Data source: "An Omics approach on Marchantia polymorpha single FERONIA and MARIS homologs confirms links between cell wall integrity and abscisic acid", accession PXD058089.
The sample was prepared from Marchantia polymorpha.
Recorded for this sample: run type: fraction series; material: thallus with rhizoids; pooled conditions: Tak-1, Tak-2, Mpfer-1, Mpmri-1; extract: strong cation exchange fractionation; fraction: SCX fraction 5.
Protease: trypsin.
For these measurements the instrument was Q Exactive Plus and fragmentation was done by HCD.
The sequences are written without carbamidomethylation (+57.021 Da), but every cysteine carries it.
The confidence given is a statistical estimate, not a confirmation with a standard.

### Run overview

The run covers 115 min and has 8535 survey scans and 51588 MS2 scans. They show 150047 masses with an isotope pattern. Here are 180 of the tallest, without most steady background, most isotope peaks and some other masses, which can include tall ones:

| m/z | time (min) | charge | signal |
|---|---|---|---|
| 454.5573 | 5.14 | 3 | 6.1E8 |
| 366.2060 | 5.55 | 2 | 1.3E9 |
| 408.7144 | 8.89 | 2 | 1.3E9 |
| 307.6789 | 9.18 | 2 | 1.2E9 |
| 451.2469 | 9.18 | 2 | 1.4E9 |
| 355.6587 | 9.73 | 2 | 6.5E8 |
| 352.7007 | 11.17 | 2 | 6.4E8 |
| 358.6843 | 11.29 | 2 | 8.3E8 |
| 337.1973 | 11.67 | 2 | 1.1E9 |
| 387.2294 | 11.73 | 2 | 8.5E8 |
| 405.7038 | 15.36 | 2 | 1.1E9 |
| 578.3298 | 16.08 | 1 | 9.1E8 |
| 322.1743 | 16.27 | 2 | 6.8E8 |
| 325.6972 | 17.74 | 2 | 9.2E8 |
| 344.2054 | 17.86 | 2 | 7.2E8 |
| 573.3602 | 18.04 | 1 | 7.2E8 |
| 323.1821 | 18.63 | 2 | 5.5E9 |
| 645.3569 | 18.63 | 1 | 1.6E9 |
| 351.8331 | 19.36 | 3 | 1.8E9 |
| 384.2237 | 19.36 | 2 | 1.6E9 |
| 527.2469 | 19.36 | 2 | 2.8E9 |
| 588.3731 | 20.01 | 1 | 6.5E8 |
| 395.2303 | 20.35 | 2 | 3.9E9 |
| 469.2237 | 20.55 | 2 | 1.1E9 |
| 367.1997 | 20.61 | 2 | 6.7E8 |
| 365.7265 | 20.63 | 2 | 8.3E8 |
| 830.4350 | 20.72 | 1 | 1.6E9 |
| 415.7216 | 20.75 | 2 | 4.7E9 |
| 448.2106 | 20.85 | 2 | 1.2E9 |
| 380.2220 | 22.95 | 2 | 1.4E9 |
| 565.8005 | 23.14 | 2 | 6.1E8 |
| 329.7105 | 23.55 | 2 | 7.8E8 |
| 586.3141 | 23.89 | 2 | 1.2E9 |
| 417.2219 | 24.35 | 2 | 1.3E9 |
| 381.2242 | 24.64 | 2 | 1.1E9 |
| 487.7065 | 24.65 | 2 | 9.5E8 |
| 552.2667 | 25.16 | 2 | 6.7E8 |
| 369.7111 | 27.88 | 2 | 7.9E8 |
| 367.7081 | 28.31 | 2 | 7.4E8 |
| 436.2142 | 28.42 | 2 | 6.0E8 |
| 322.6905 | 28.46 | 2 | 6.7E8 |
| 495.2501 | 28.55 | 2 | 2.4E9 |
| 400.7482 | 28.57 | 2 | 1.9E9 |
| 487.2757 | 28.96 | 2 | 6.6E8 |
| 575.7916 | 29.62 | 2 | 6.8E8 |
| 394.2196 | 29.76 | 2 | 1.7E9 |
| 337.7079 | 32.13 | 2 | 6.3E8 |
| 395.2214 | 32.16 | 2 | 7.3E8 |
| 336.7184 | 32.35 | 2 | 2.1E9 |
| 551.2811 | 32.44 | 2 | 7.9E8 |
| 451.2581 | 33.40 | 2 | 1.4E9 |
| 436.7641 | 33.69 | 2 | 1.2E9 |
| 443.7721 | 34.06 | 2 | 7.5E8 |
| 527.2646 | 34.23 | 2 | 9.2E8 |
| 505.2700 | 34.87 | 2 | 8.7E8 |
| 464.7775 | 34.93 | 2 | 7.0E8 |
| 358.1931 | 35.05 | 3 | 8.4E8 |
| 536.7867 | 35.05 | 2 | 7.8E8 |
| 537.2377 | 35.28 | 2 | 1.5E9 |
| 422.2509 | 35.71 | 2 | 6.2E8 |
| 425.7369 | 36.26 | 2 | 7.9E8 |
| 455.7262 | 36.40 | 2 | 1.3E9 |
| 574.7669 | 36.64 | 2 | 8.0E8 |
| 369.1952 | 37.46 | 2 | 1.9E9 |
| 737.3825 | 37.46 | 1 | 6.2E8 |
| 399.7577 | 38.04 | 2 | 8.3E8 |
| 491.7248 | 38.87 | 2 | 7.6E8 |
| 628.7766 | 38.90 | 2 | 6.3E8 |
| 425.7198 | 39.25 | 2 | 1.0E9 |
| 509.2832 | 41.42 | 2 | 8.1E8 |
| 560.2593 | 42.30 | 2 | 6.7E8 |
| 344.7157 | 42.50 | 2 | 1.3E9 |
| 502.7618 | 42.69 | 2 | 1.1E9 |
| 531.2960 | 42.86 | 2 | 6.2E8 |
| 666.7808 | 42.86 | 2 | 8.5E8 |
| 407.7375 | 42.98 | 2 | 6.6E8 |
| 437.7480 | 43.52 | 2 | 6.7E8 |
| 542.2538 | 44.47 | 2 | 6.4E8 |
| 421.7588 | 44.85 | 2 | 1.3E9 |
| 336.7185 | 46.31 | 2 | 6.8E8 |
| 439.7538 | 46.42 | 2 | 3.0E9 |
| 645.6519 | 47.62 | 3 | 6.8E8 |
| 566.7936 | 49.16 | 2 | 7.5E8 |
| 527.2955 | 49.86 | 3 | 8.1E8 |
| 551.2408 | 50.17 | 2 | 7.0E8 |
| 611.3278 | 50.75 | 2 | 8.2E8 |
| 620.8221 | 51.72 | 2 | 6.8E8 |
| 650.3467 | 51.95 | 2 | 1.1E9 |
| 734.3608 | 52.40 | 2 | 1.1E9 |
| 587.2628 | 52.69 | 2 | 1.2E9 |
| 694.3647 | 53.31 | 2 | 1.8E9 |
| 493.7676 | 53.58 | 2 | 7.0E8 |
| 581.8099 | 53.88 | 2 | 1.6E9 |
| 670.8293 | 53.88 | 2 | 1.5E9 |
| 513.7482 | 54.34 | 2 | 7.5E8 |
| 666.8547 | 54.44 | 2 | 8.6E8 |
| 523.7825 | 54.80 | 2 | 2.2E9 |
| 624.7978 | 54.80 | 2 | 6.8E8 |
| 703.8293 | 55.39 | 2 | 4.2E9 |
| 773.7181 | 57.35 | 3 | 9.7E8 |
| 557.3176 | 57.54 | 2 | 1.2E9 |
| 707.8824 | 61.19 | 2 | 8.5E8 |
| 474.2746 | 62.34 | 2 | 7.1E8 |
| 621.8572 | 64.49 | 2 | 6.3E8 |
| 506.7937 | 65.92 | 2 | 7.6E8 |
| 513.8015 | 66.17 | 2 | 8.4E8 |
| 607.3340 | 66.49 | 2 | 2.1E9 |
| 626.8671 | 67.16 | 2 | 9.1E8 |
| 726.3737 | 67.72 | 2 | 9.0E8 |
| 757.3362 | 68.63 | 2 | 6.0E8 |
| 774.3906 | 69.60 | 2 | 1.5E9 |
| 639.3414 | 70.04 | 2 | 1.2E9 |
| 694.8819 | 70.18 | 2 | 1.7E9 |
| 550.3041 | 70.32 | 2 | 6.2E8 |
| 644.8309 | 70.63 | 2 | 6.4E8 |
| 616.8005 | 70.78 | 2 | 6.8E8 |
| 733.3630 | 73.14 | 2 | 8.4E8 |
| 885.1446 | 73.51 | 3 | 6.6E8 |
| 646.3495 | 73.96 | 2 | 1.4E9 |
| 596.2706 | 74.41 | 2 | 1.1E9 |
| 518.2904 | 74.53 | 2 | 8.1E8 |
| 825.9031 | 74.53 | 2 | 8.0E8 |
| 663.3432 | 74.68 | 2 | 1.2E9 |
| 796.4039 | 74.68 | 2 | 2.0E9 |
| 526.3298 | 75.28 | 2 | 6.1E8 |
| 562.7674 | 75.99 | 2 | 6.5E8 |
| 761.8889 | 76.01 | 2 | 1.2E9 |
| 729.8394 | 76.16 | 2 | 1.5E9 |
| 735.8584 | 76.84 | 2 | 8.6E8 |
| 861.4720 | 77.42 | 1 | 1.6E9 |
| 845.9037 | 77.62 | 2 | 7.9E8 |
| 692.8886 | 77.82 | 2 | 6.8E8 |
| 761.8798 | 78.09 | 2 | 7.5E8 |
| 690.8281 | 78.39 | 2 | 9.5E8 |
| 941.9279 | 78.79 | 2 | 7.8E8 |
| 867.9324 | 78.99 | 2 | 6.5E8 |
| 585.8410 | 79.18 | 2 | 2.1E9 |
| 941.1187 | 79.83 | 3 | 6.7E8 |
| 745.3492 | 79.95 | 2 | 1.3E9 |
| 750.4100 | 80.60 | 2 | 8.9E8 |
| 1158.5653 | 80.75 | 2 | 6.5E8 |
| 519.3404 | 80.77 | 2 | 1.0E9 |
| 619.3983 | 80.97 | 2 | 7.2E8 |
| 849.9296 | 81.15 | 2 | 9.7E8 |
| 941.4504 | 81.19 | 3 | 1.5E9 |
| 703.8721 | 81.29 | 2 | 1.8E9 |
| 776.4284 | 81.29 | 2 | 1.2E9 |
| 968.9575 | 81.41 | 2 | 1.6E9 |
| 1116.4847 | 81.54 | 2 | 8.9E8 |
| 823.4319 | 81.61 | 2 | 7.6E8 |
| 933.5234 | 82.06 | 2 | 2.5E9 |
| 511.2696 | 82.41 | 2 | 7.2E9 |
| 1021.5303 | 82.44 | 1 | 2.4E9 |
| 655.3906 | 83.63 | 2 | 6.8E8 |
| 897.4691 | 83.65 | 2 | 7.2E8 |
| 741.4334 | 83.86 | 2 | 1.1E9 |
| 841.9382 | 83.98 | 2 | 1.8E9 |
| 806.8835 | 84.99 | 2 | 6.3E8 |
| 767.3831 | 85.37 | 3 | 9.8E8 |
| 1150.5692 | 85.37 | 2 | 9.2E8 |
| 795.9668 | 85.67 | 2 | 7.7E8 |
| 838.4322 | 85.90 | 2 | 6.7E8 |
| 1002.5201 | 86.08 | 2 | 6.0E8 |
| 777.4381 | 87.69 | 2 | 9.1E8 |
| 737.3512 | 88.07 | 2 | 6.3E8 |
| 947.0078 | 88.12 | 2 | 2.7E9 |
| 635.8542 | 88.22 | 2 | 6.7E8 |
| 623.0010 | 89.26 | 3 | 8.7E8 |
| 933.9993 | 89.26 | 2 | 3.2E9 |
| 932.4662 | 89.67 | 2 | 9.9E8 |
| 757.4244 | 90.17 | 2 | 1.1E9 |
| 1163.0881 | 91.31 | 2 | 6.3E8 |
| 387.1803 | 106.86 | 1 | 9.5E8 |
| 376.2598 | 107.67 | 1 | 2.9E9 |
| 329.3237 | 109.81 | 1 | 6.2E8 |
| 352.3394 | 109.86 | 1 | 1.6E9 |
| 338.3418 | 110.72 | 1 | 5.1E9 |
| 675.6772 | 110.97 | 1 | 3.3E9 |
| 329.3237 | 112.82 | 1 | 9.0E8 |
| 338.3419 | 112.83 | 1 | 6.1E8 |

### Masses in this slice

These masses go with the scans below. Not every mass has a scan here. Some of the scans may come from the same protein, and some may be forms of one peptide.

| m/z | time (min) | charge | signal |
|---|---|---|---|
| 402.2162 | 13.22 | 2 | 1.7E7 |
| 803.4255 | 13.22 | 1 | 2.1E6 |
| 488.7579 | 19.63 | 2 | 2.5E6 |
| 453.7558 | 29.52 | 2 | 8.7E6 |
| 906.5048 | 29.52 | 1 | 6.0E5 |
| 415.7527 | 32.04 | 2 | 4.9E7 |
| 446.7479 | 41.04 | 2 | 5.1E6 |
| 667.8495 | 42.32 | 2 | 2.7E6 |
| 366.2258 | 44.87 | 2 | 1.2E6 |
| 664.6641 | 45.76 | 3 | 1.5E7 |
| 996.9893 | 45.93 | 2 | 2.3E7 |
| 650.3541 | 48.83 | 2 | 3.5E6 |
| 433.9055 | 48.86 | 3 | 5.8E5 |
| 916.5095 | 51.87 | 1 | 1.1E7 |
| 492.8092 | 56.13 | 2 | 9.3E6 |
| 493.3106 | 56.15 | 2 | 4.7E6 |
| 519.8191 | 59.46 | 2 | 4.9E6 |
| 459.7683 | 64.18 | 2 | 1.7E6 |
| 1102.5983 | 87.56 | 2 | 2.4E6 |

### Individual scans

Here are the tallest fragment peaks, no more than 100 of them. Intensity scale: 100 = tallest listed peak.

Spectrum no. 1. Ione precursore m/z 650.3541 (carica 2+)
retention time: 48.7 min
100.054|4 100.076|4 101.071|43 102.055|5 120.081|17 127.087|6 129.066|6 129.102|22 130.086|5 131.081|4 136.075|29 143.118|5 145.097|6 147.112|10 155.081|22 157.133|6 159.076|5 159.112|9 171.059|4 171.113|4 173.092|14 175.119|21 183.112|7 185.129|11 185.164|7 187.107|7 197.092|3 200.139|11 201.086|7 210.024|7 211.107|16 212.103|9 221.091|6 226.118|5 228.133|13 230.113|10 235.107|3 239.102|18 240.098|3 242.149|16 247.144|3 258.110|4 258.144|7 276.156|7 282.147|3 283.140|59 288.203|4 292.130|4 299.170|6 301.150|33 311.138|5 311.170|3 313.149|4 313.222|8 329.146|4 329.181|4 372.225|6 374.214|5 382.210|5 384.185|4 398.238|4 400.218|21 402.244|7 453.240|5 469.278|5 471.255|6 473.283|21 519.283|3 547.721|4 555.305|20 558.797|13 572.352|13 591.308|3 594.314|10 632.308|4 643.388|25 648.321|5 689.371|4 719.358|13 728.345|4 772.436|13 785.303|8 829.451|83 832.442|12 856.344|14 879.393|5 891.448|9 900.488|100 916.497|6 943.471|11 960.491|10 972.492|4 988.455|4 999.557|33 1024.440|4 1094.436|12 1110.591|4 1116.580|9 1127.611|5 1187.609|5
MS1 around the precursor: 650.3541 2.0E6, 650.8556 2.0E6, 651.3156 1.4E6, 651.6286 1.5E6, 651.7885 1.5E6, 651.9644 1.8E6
Proposed peptide: ATQVAGEAVANIR (almost certain, 99%)
Peak labels: Imm-Q = 101.071 | Imm-E = 102.055 | int(AG) = 129.066 | int(VA-CO) = 143.118 | a2+ = 145.097 | b2-H2O+ = 155.081 | int(VA) = 171.113 | b2+ = 173.092 | y1+ = 175.119 | int(QV-CO) = 200.139 | int(EA) = 201.086 | int(TQ-H2O) = 212.103 | int(QV) = 228.133 | int(TQ) = 230.113 | int(AGE-H2O) = 240.098 | int(AVA) = 242.149 | int(AGE) = 258.110 | b3-H2O+ = 283.140 | y2+ = 288.203 | int(QVA) = 299.170 | b3+ = 301.150 | int(TQV-H2O) = 311.170 | int(AGEA) = 329.146 | int(TQV) = 329.181 | a4+ = 372.225 | b4-H2O+ = 382.210 | int(VANI) = 398.238 | b4+ = 400.218 | y3+ = 402.244 | b5-H2O+ = 453.240 | b5+ = 471.255 | y4+ = 473.283 | y11-H2O++ = 555.305 | y5+ = 572.352 | y6+ = 643.388 | y7+ = 772.436 | y8+ = 829.451 | y9+ = 900.488 | y10+ = 999.557 | y11-NH3+ = 1110.591 | y11+ = 1127.611

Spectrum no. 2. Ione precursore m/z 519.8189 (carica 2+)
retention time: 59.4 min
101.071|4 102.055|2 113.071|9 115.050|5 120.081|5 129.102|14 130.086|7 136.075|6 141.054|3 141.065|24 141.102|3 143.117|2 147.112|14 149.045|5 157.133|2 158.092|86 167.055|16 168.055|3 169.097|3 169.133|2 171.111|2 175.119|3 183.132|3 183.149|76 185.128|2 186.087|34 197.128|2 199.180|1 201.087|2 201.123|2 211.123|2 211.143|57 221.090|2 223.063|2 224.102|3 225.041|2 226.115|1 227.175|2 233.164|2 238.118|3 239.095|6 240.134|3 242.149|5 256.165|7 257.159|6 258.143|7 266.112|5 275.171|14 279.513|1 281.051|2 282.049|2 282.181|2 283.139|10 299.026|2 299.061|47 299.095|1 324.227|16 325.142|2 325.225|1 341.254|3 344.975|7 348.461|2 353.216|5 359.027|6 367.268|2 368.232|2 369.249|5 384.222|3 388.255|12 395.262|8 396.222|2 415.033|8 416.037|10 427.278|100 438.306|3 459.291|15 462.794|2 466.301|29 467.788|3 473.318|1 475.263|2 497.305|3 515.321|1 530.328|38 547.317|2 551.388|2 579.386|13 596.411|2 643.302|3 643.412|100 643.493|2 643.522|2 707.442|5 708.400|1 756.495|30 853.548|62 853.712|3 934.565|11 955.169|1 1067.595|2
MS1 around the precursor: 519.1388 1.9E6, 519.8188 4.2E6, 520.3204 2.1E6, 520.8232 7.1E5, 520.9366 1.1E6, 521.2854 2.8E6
Proposed peptide: NAPIIAAIQK (almost certain, 99%)
Peak labels: Imm-Q = 101.071 | y1-H2O+ = 129.102 | y1-NH3+ = 130.086 | int(AP-CO) = 141.102 | y1+ = 147.112 | int(IA-CO) = 157.133 | a2+ = 158.092 | int(AP) = 169.097 | int(PI-CO) = 183.149 | int(IA) = 185.128 | b2+ = 186.087 | int(II-CO) = 199.180 | int(PI) = 211.143 | int(II) = 227.175 | int(IQ) = 242.149 | int(IAA) = 256.165 | y2-H2O+ = 257.159 | y2-NH3+ = 258.143 | b3-NH3+ = 266.112 | y2+ = 275.171 | int(API) = 282.181 | b3+ = 283.139 | int(PII) = 324.227 | int(IIAA) = 369.249 | int(AAIQ) = 384.222 | y3+ = 388.255 | int(APII) = 395.262 | b4+ = 396.222 | y8++ = 427.278 | y4+ = 459.291 | y9++ = 462.794 | int(PIIAA) = 466.301 | y5+ = 530.328 | int(PIIAAI) = 579.386 | y6+ = 643.412 | y7+ = 756.495 | y8+ = 853.548

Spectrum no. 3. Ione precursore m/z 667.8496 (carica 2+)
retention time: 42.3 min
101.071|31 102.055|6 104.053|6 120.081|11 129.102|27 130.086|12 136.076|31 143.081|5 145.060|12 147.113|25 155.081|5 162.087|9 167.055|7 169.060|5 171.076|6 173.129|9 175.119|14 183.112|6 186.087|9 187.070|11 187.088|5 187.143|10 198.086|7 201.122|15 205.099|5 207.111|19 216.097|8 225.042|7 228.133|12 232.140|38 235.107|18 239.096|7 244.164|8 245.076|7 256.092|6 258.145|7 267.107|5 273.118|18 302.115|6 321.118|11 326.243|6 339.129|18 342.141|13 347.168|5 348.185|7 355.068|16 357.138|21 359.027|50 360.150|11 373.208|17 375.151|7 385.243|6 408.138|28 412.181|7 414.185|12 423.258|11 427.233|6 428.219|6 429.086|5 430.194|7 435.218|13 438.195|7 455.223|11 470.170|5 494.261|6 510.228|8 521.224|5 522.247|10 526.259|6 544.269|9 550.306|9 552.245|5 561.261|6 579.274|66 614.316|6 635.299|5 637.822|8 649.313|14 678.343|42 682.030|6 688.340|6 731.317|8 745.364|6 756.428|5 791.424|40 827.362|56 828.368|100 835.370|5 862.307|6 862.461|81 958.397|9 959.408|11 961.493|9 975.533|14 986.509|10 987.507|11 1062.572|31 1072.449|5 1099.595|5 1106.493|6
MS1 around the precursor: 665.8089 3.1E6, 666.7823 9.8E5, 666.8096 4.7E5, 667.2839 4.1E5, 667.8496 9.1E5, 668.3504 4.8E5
Proposed peptide: SGQSLALVGSSGSGK (almost certain, 99%)
Peak labels: Imm-Q = 101.071 | y1-H2O+ = 129.102 | y1-NH3+ = 130.086 | b2+ = 145.060 | y1+ = 147.113 | b3-NH3+ = 256.092 | b3+ = 273.118 | b4-H2O+ = 342.141 | y4+ = 348.185 | b4+ = 360.150 | int(SLAL) = 385.243 | y5+ = 435.218 | b5-H2O+ = 455.223 | y6+ = 522.247 | b6-H2O+ = 526.259 | b6+ = 544.269 | y7-H2O+ = 561.261 | y7+ = 579.274 | y8+ = 678.343 | b8+ = 756.428 | y9+ = 791.424 | y10+ = 862.461 | y11+ = 975.533 | b11+ = 987.507 | y12+ = 1062.572
Likely also present: EGSTMPGYYDGR, 2+, precursor 666.78. Ions: y1+ = 175.119 | b2+ = 187.070 | y2+ = 232.140 | y3+ = 347.168 | b4+ = 375.151 | y4+ = 510.228 | y7+ = 827.362

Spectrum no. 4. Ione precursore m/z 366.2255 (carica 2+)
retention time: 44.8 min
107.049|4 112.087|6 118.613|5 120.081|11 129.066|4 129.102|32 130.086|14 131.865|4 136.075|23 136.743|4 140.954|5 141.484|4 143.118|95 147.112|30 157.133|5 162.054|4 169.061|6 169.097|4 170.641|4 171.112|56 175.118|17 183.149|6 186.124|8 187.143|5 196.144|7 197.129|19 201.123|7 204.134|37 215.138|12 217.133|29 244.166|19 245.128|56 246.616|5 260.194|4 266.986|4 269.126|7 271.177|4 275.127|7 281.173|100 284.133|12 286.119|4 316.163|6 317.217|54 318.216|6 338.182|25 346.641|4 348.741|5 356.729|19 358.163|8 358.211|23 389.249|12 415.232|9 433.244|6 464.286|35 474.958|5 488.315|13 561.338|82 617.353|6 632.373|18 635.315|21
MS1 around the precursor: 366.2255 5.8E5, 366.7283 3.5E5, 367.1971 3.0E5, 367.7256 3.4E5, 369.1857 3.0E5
Proposed peptide: VAPFLGK (almost certain, 99%)
Peak labels: Imm-F = 120.081 | y1-H2O+ = 129.102 | y1-NH3+ = 130.086 | a2+ = 143.118 | y1+ = 147.112 | int(AP) = 169.097 | b2+ = 171.112 | y2-H2O+ = 186.124 | y2+ = 204.134 | int(PF-CO) = 217.133 | int(PF) = 245.128 | y5++ = 281.173 | int(APF) = 316.163 | y3+ = 317.217 | int(PFL) = 358.211 | b4+ = 415.232 | y4+ = 464.286 | y5+ = 561.338 | y6+ = 632.373

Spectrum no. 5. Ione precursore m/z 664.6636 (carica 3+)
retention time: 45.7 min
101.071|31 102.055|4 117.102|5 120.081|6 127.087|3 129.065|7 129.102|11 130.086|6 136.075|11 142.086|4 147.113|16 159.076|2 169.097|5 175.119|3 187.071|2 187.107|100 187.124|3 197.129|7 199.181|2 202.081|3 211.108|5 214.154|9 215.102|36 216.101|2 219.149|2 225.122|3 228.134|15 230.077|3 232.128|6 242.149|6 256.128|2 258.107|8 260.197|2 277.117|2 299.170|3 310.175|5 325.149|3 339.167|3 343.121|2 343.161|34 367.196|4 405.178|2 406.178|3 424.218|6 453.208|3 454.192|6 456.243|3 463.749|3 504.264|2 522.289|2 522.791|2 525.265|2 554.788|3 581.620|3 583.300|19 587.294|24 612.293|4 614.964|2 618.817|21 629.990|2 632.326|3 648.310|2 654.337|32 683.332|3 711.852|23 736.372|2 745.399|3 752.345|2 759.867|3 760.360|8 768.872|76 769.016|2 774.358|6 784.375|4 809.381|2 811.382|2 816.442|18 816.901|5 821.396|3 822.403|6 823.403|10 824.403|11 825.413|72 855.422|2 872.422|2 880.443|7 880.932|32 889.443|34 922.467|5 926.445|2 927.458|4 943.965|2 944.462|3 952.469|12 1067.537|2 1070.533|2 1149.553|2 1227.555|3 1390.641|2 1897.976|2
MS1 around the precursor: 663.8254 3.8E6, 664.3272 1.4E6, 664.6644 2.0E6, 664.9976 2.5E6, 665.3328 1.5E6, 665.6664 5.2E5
Proposed peptide: DVQLNDAAGRPATASTGGYK (almost certain, 99%)
Peak labels: Imm-Q = 101.071 | int(AG) = 129.065 | y1-H2O+ = 129.102 | y1-NH3+ = 130.086 | Imm-Y = 136.075 | y1+ = 147.113 | int(AS) = 159.076 | int(PA) = 169.097 | int(DA) = 187.071 | a2+ = 187.107 | int(ND-CO) = 202.081 | int(QL-CO) = 214.154 | b2+ = 215.102 | int(VQ) = 228.134 | int(ND) = 230.077 | int(QL) = 242.149 | int(DAA) = 258.107 | y2+ = 310.175 | b3-H2O+ = 325.149 | b3+ = 343.161 | y3+ = 367.196 | y4+ = 424.218 | b4+ = 456.243 | y5+ = 525.265 | y11++ = 554.788 | y12++ = 583.300 | y6+ = 612.293 | y13++ = 618.817 | y14++ = 654.337 | y7+ = 683.332 | y15++ = 711.852 | y16-H2O++ = 759.867 | y16-NH3++ = 760.360 | y16++ = 768.872 | y8+ = 784.375 | b8-H2O+ = 809.381 | y17-NH3++ = 816.901 | y17++ = 825.413 | y9+ = 855.422 | y18-H2O++ = 880.443 | y18-NH3++ = 880.932 | y18++ = 889.443 | y10+ = 952.469

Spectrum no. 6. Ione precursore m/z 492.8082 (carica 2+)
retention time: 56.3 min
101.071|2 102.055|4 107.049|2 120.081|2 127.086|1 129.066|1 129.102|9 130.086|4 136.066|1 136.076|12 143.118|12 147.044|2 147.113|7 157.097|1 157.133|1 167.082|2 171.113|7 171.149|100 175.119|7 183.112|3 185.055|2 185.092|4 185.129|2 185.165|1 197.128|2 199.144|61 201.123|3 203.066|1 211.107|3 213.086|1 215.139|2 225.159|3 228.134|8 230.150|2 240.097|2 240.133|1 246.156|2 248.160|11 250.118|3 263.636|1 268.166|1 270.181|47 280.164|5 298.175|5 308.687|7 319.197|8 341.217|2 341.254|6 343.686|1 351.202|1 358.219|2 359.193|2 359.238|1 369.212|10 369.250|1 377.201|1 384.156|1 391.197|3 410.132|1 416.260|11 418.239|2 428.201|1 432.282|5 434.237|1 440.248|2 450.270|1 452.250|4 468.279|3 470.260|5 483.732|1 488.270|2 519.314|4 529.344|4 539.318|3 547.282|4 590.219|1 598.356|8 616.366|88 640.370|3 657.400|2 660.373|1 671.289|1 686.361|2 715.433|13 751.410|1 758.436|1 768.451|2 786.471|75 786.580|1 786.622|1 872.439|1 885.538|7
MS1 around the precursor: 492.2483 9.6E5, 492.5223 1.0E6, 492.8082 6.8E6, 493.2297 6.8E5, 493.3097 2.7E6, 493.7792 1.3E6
Proposed peptide: VVAVPSLATK (almost certain, 99%)
Peak labels: y1-H2O+ = 129.102 | y1-NH3+ = 130.086 | int(VA-CO) = 143.118 | y1+ = 147.113 | int(PS-CO) = 157.097 | int(LA-CO) = 157.133 | int(PS-H2O) = 167.082 | int(VA) = 171.113 | a2+ = 171.149 | int(SL-H2O) = 183.112 | int(PS) = 185.092 | int(LA) = 185.129 | int(VP) = 197.128 | b2+ = 199.144 | int(SL) = 201.123 | y2-H2O+ = 230.150 | y2+ = 248.160 | int(AVP) = 268.166 | b3+ = 270.181 | int(PSL-H2O) = 280.164 | int(PSL) = 298.175 | y6++ = 308.687 | y3+ = 319.197 | a4+ = 341.254 | y7++ = 358.219 | int(PSLA) = 369.212 | b4+ = 369.250 | y4+ = 432.282 | int(PSLAT) = 470.260 | y5+ = 519.314 | y6-H2O+ = 598.356 | y6+ = 616.366 | y7+ = 715.433 | y8+ = 786.471 | y9+ = 885.538
Likely also present: VENCSVEQLGIAR, 3+, precursor 492.25. Ions: y1+ = 175.119 | y2+ = 246.156 | y3+ = 359.238 | y4+ = 416.260 | y5+ = 529.344 | b5+ = 590.219 | y6+ = 657.400

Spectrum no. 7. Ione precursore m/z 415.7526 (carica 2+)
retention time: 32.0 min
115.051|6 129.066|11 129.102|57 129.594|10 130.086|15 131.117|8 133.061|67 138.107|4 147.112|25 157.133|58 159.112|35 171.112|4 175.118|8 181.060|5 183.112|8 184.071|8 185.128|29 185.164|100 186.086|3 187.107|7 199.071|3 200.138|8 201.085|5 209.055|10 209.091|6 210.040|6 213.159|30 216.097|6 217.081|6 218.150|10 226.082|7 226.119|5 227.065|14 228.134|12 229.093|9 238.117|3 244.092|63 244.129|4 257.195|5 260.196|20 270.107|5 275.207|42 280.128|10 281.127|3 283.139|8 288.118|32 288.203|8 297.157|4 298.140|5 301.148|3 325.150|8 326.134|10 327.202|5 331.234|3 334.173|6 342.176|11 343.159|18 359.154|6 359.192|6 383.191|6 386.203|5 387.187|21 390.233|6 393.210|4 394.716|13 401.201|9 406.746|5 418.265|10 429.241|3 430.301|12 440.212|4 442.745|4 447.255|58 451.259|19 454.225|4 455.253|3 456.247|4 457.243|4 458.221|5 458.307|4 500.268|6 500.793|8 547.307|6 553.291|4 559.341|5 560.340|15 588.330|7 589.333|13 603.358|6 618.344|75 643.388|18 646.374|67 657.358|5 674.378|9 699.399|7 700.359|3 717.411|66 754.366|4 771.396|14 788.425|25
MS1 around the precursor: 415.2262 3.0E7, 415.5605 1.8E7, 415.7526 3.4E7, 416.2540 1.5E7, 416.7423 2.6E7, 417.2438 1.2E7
Proposed peptide: IVAESLAK (highly likely, 95%)
Peak labels: y1-H2O+ = 129.102 | y1-NH3+ = 130.086 | y1+ = 147.112 | a2+ = 185.164 | y2-H2O+ = 200.138 | b2+ = 213.159 | y2+ = 218.150 | int(AES-H2O) = 270.107 | int(AES) = 288.118 | y3+ = 331.234 | int(VAES) = 387.187 | int(AESL) = 401.201 | p-H2O++ = 406.746 | y4+ = 418.265 | b5+ = 500.268 | y5+ = 547.307 | y6+ = 618.344 | y7-H2O+ = 699.399 | y7+ = 717.411

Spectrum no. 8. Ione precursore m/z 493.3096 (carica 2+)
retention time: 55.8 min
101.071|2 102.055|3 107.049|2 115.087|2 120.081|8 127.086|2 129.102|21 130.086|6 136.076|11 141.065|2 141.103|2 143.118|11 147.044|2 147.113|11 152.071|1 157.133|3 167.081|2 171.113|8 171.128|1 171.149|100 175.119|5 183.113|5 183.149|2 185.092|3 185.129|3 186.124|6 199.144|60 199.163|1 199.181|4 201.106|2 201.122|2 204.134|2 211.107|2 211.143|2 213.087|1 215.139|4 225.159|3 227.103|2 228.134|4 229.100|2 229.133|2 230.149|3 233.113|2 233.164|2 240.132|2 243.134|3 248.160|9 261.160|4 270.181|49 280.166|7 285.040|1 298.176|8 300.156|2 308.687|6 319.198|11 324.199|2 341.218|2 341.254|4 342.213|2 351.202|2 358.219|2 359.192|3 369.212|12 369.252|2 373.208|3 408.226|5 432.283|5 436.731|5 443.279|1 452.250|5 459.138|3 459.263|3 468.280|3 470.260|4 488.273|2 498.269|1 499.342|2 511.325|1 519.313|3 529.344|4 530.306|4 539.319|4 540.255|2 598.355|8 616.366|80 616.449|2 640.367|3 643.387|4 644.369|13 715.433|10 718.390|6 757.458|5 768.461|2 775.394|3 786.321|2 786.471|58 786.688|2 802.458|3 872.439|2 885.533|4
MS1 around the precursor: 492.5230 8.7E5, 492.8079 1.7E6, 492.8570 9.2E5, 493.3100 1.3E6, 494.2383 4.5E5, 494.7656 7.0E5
Proposed peptide: VVAVPSLATK as its M+1 isotope (almost certain, 99%)
Peak labels: y1-H2O+ = 129.102 | y1-NH3+ = 130.086 | int(VA-CO) = 143.118 | y1+ = 147.113 | int(LA-CO) = 157.133 | int(PS-H2O) = 167.081 | int(VA) = 171.113 | a2+ = 171.149 | int(SL-H2O) = 183.113 | int(PS) = 185.092 | int(LA) = 185.129 | b2+ = 199.144 | int(SL) = 201.122 | y2-H2O+ = 230.149 | y2+ = 248.160 | b3+ = 270.181 | int(PSL-H2O) = 280.166 | int(PSL) = 298.176 | y6++ = 308.687 | y3+ = 319.198 | a4+ = 341.254 | y7++ = 358.219 | int(PSLA) = 369.212 | b4+ = 369.252 | int(SLAT) = 373.208 | y4+ = 432.283 | int(PSLAT) = 470.260 | y5+ = 519.313 | y6-H2O+ = 598.355 | y6+ = 616.366 | y7+ = 715.433 | y8-H2O+ = 768.461 | y8+ = 786.471 | y9+ = 885.533

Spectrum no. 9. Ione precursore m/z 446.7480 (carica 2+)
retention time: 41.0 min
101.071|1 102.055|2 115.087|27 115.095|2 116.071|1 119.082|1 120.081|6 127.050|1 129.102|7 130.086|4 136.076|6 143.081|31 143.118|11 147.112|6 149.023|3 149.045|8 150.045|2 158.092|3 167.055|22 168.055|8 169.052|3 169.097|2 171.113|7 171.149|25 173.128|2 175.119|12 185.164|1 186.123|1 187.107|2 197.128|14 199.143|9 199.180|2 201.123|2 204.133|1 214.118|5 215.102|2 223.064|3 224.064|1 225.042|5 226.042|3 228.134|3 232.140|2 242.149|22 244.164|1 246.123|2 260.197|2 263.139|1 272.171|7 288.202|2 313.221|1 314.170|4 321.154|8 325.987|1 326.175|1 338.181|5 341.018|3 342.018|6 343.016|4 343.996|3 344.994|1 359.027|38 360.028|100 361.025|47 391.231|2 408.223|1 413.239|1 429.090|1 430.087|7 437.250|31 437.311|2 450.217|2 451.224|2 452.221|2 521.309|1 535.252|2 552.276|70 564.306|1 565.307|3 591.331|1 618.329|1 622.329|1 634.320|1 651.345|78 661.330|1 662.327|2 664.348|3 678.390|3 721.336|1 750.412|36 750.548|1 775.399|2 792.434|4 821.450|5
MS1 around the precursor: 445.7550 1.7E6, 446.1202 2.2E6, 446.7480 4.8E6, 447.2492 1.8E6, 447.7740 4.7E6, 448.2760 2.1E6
Proposed peptide: AAVVDVYR (almost certain, 99%)
Peak labels: a2+ = 115.087 | Imm-Y = 136.076 | b2+ = 143.081 | int(AV-CO) = 143.118 | y1-NH3+ = 158.092 | int(AV) = 171.113 | int(VV-CO) = 171.149 | y1+ = 175.119 | int(VD-CO) = 187.107 | int(VV) = 199.143 | int(VD) = 215.102 | b3+ = 242.149 | int(VY) = 263.139 | int(VVD) = 314.170 | y2-NH3+ = 321.154 | y5++ = 326.175 | y2+ = 338.181 | int(VVDV) = 413.239 | y3+ = 437.250 | y4-NH3+ = 535.252 | y4+ = 552.276 | y5-NH3+ = 634.320 | y5+ = 651.345 | y6+ = 750.412 | y7+ = 821.450

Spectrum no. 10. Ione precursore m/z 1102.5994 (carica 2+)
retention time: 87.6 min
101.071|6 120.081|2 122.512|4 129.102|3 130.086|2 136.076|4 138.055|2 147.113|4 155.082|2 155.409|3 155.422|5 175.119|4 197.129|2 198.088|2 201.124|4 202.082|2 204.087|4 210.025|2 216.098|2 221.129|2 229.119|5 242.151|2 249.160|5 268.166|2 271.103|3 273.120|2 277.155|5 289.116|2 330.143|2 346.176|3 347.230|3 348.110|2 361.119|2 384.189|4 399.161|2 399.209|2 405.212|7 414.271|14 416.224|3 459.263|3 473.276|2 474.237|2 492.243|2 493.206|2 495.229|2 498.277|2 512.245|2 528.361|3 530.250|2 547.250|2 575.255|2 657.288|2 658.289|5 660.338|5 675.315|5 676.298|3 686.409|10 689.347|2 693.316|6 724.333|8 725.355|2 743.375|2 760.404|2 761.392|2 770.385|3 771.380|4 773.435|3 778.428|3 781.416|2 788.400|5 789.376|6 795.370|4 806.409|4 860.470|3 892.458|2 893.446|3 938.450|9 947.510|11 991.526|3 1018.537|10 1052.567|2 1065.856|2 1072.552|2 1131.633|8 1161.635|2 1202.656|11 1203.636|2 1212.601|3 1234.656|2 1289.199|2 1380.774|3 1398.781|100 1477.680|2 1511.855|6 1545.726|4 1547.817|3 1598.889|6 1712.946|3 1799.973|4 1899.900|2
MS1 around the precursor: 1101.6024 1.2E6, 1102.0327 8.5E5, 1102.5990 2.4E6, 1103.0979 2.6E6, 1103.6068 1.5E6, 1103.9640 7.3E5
Proposed peptide: YLQSNSIPVALASSSPLESIK (almost certain, 99%)
Peak labels: Imm-Q = 101.071 | y1-H2O+ = 129.102 | y1-NH3+ = 130.086 | Imm-Y = 136.076 | y1+ = 147.113 | int(PV) = 197.129 | int(QS-H2O) = 198.088 | int(SI) = 201.124 | int(SN) = 202.082 | int(QS) = 216.098 | int(LQ) = 242.151 | a2+ = 249.160 | int(PVA) = 268.166 | int(SNS-H2O) = 271.103 | b2+ = 277.155 | int(SNS) = 289.116 | int(QSN) = 330.143 | y3+ = 347.230 | b3+ = 405.212 | b4-H2O+ = 474.237 | b4+ = 492.243 | b6-H2O+ = 675.315 | b6-NH3+ = 676.298 | y6+ = 686.409 | b6+ = 693.316 | y7+ = 773.435 | b7-H2O+ = 788.400 | b7-NH3+ = 789.376 | b7+ = 806.409 | y8+ = 860.470 | y9+ = 947.510 | y10+ = 1018.537 | y11+ = 1131.633 | y12+ = 1202.656 | y14-H2O+ = 1380.774 | y14+ = 1398.781 | y15+ = 1511.855 | y16+ = 1598.889 | y17+ = 1712.946 | y18+ = 1799.973

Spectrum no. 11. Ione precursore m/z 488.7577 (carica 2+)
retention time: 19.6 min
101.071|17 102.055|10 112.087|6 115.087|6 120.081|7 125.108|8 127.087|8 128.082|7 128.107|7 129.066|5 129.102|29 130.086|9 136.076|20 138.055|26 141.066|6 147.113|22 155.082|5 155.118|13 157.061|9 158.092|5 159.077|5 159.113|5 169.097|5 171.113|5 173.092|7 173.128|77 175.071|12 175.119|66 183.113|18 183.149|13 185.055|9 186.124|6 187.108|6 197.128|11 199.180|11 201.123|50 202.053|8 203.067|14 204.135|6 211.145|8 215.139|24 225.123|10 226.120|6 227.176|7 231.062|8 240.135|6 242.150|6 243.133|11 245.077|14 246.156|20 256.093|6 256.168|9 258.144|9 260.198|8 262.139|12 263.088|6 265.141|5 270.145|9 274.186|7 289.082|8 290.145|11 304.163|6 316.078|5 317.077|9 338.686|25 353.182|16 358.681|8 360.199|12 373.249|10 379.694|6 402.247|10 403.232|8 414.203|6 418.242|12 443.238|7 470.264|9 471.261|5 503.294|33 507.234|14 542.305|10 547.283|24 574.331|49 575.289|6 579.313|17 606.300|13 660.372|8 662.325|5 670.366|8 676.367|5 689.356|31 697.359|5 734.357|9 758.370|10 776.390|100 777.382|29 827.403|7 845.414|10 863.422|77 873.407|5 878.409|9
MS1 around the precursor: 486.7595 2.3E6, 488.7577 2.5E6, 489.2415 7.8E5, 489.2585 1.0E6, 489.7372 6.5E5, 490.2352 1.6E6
Proposed peptide: LSSDATQVR (almost certain, 99%)
Peak labels: Imm-Q = 101.071 | Imm-R-NH3 = 112.087 | y1-NH3+ = 158.092 | a2+ = 173.128 | y1+ = 175.119 | b2-H2O+ = 183.113 | b2+ = 201.123 | b3-H2O+ = 270.145 | y2+ = 274.186 | y7-H2O++ = 379.694 | y3+ = 402.247 | y4+ = 503.294 | y5+ = 574.331 | y6+ = 689.356 | y7+ = 776.390 | y8-H2O+ = 845.414 | y8+ = 863.422

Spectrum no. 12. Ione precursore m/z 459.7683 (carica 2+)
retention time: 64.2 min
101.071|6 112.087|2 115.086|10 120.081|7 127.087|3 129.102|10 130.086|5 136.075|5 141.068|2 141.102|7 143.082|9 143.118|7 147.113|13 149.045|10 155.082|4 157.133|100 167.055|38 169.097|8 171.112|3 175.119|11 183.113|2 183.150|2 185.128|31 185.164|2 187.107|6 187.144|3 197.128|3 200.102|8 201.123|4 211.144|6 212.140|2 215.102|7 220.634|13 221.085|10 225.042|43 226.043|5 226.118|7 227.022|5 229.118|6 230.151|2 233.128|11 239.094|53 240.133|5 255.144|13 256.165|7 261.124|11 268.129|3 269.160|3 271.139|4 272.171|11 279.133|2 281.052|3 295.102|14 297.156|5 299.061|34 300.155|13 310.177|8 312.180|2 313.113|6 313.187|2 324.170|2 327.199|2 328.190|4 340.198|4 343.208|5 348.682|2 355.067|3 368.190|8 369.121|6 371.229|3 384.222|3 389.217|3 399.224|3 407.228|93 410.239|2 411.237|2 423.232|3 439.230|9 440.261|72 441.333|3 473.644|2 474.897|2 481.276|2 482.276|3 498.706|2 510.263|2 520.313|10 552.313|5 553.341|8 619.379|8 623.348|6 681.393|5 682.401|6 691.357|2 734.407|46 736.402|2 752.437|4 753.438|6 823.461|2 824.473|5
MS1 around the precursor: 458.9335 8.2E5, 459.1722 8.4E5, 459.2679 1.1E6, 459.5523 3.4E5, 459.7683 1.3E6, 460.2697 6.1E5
Proposed peptide: ALDVIPYK (almost certain, 99%)
Peak labels: y1-H2O+ = 129.102 | y1-NH3+ = 130.086 | Imm-Y = 136.075 | y1+ = 147.113 | a2+ = 157.133 | b2+ = 185.128 | b3+ = 300.155 | y2+ = 310.177 | a4+ = 371.229 | y3-H2O+ = 389.217 | b4+ = 399.224 | y3+ = 407.228 | y4+ = 520.313 | y5+ = 619.379 | y6+ = 734.407

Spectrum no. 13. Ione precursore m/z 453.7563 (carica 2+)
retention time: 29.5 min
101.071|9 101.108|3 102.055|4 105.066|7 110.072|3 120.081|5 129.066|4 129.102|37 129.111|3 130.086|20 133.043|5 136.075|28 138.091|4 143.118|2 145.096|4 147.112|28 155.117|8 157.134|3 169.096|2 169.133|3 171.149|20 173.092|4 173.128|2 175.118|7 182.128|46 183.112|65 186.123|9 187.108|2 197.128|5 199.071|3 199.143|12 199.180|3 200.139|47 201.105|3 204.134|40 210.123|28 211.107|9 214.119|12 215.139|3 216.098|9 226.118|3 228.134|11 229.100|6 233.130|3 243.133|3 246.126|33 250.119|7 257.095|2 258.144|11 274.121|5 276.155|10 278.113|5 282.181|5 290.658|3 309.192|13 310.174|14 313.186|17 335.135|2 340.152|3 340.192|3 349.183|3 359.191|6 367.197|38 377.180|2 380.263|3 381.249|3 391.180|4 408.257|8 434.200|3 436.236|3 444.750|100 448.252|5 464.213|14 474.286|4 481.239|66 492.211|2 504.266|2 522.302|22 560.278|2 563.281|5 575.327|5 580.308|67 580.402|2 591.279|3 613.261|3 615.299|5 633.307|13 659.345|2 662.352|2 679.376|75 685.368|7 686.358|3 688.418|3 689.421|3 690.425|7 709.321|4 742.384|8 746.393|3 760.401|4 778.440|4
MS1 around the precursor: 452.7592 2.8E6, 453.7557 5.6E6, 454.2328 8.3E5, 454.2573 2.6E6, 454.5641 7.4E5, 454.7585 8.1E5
Proposed peptide: QVVVNYGK (almost certain, 99%)
Peak labels: a1+ = 101.071 | Imm-K = 101.108 | y1-H2O+ = 129.102 | y1-NH3+ = 130.086 | Imm-Y = 136.075 | y1+ = 147.112 | int(VV-CO) = 171.149 | y2-H2O+ = 186.123 | y2-NH3+ = 187.108 | int(VV) = 199.143 | a2+ = 200.139 | y2+ = 204.134 | b2-H2O+ = 210.123 | b2-NH3+ = 211.107 | int(VN) = 214.119 | b2+ = 228.134 | int(NY-CO) = 250.119 | int(NY) = 278.113 | y5++ = 290.658 | b3-H2O+ = 309.192 | b3-NH3+ = 310.174 | int(VVN) = 313.186 | int(NYG) = 335.135 | y6++ = 340.192 | y3+ = 367.197 | int(VNY) = 377.180 | b4-H2O+ = 408.257 | int(VNYG) = 434.200 | p-H2O++ = 444.750 | y4-NH3+ = 464.213 | y4+ = 481.239 | b5-H2O+ = 522.302 | y5-NH3+ = 563.281 | y5+ = 580.308 | y6-NH3+ = 662.352 | y6+ = 679.376 | b6-H2O+ = 685.368 | b7-H2O+ = 742.384 | b7+ = 760.401 | y7+ = 778.440
Likely also present: CIEIDEK, 2+, precursor 453.72. Ions: b2+ = 274.121 | y2+ = 276.155 | y3+ = 391.180 | y4+ = 504.266 | y5+ = 633.307 | y6+ = 746.393

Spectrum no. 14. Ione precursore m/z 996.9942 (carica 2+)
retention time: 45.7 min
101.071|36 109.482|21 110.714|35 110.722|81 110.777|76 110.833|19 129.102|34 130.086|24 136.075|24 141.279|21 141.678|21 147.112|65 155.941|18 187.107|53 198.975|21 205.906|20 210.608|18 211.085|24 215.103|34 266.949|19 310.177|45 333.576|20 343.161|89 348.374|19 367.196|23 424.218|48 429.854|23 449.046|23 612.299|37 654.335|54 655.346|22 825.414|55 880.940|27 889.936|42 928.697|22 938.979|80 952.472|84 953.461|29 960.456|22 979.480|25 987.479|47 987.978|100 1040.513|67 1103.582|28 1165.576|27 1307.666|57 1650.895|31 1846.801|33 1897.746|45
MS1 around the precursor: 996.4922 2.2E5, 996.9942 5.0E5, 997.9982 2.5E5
Proposed peptide: DVQLNDAAGRPATASTGGYK as its M+1 isotope (almost certain, 99%)
Peak labels: Imm-Q = 101.071 | y1-H2O+ = 129.102 | y1-NH3+ = 130.086 | Imm-Y = 136.075 | y1+ = 147.112 | a2+ = 187.107 | b2+ = 215.103 | y2+ = 310.177 | b3+ = 343.161 | y3+ = 367.196 | y4+ = 424.218 | y6+ = 612.299 | y14++ = 654.335 | y17++ = 825.414 | y18-NH3++ = 880.940 | y19++ = 938.979 | y10+ = 952.472 | p-H2O++ = 987.479 | p-NH3++ = 987.978 | b10+ = 1040.513 | y14+ = 1307.666

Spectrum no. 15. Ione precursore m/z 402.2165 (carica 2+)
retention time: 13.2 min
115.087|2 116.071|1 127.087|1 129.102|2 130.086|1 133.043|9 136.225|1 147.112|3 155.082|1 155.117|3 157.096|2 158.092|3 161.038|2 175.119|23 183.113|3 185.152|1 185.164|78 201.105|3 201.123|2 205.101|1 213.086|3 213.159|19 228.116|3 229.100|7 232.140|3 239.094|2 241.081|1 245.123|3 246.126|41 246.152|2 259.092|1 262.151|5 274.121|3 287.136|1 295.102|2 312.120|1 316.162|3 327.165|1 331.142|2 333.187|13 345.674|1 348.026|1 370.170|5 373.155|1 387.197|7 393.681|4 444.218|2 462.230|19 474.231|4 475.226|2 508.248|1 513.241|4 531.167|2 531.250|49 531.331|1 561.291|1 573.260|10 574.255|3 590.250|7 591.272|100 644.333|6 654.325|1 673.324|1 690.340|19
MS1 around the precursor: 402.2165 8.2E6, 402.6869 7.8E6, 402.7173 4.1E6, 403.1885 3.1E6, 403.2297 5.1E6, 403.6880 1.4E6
Proposed peptide: LVEEASR (almost certain, 99%)
Peak labels: y1-NH3+ = 158.092 | y1+ = 175.119 | a2+ = 185.164 | b2+ = 213.159 | int(EE-H2O) = 241.081 | y2-NH3+ = 245.123 | int(EE) = 259.092 | y2+ = 262.151 | y5-H2O++ = 287.136 | y3-NH3+ = 316.162 | y3+ = 333.187 | y6++ = 345.674 | y4-H2O+ = 444.218 | y4+ = 462.230 | y5-H2O+ = 573.260 | y5+ = 591.272 | y6+ = 690.340
Likely also present: CLGSPDR, 2+, precursor 402.69. Ions: b2+ = 274.121 | b3+ = 331.142 | y3+ = 387.197 | y4+ = 474.231 | y5+ = 531.250 | y6+ = 644.333

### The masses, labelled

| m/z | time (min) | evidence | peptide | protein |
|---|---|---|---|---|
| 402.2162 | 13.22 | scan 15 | LVEEASR | riboflavin kinase (A0A176VGX9) |
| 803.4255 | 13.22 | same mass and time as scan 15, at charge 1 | LVEEASR | riboflavin kinase (A0A176VGX9) |
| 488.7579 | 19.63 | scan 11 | LSSDATQVR | Uncharacterized protein (A0AAF6AZU5) |
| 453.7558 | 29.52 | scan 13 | QVVVNYGK | riboflavin kinase (A0A176VGX9) |
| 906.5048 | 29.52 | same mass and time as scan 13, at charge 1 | QVVVNYGK | riboflavin kinase (A0A176VGX9) |
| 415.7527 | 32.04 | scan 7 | IVAESLAK | Nicalin (A0A176VKH5) |
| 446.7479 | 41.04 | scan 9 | AAVVDVYR | Nicalin (A0A176VKH5) |
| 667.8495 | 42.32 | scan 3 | SGQSLALVGSSGSGK | Uncharacterized protein (A0AAF6AZU5) |
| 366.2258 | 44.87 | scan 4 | VAPFLGK | Nicalin (A0A176VKH5) |
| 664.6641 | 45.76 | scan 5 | DVQLNDAAGRPATASTGGYK | Nicalin (A0A176VKH5) |
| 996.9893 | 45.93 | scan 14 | DVQLNDAAGRPATASTGGYK as its M+1 isotope | Nicalin (A0A176VKH5) |
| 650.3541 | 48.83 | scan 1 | ATQVAGEAVANIR | Uncharacterized protein (A0AAF6AZU5) |
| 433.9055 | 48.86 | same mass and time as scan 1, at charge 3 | ATQVAGEAVANIR | Uncharacterized protein (A0AAF6AZU5) |
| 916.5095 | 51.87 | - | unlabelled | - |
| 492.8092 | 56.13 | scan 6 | VVAVPSLATK | riboflavin kinase (A0A176VGX9) |
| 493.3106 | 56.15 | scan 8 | VVAVPSLATK as its M+1 isotope | riboflavin kinase (A0A176VGX9) |
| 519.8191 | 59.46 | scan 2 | NAPIIAAIQK | Nicalin (A0A176VKH5) |
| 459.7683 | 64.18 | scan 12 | ALDVIPYK | riboflavin kinase (A0A176VGX9) |
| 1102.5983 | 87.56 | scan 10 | YLQSNSIPVALASSSPLESIK | riboflavin kinase (A0A176VGX9) |

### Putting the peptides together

- Scans 1, 3 and 11: 3 peptides of Uncharacterized protein (Mp_3g11830, A0AAF6AZU5). These scans cover residues 848-856, 923-935 and 1092-1106 of its 1309 residues.
- Scans 2, 4, 5, 7, 9 and 14: 5 peptides of Nicalin (AXG93_1748s1170, A0A176VKH5). These scans cover residues 38-45, 170-189, 419-426 and 465-481 of its 565 residues.
- Scans 6, 8, 10, 12, 13 and 15: 5 peptides of riboflavin kinase (AXG93_2839s1320, A0A176VGX9). These scans cover residues 31-45, 107-127, 193-202 and 367-374 of its 396 residues.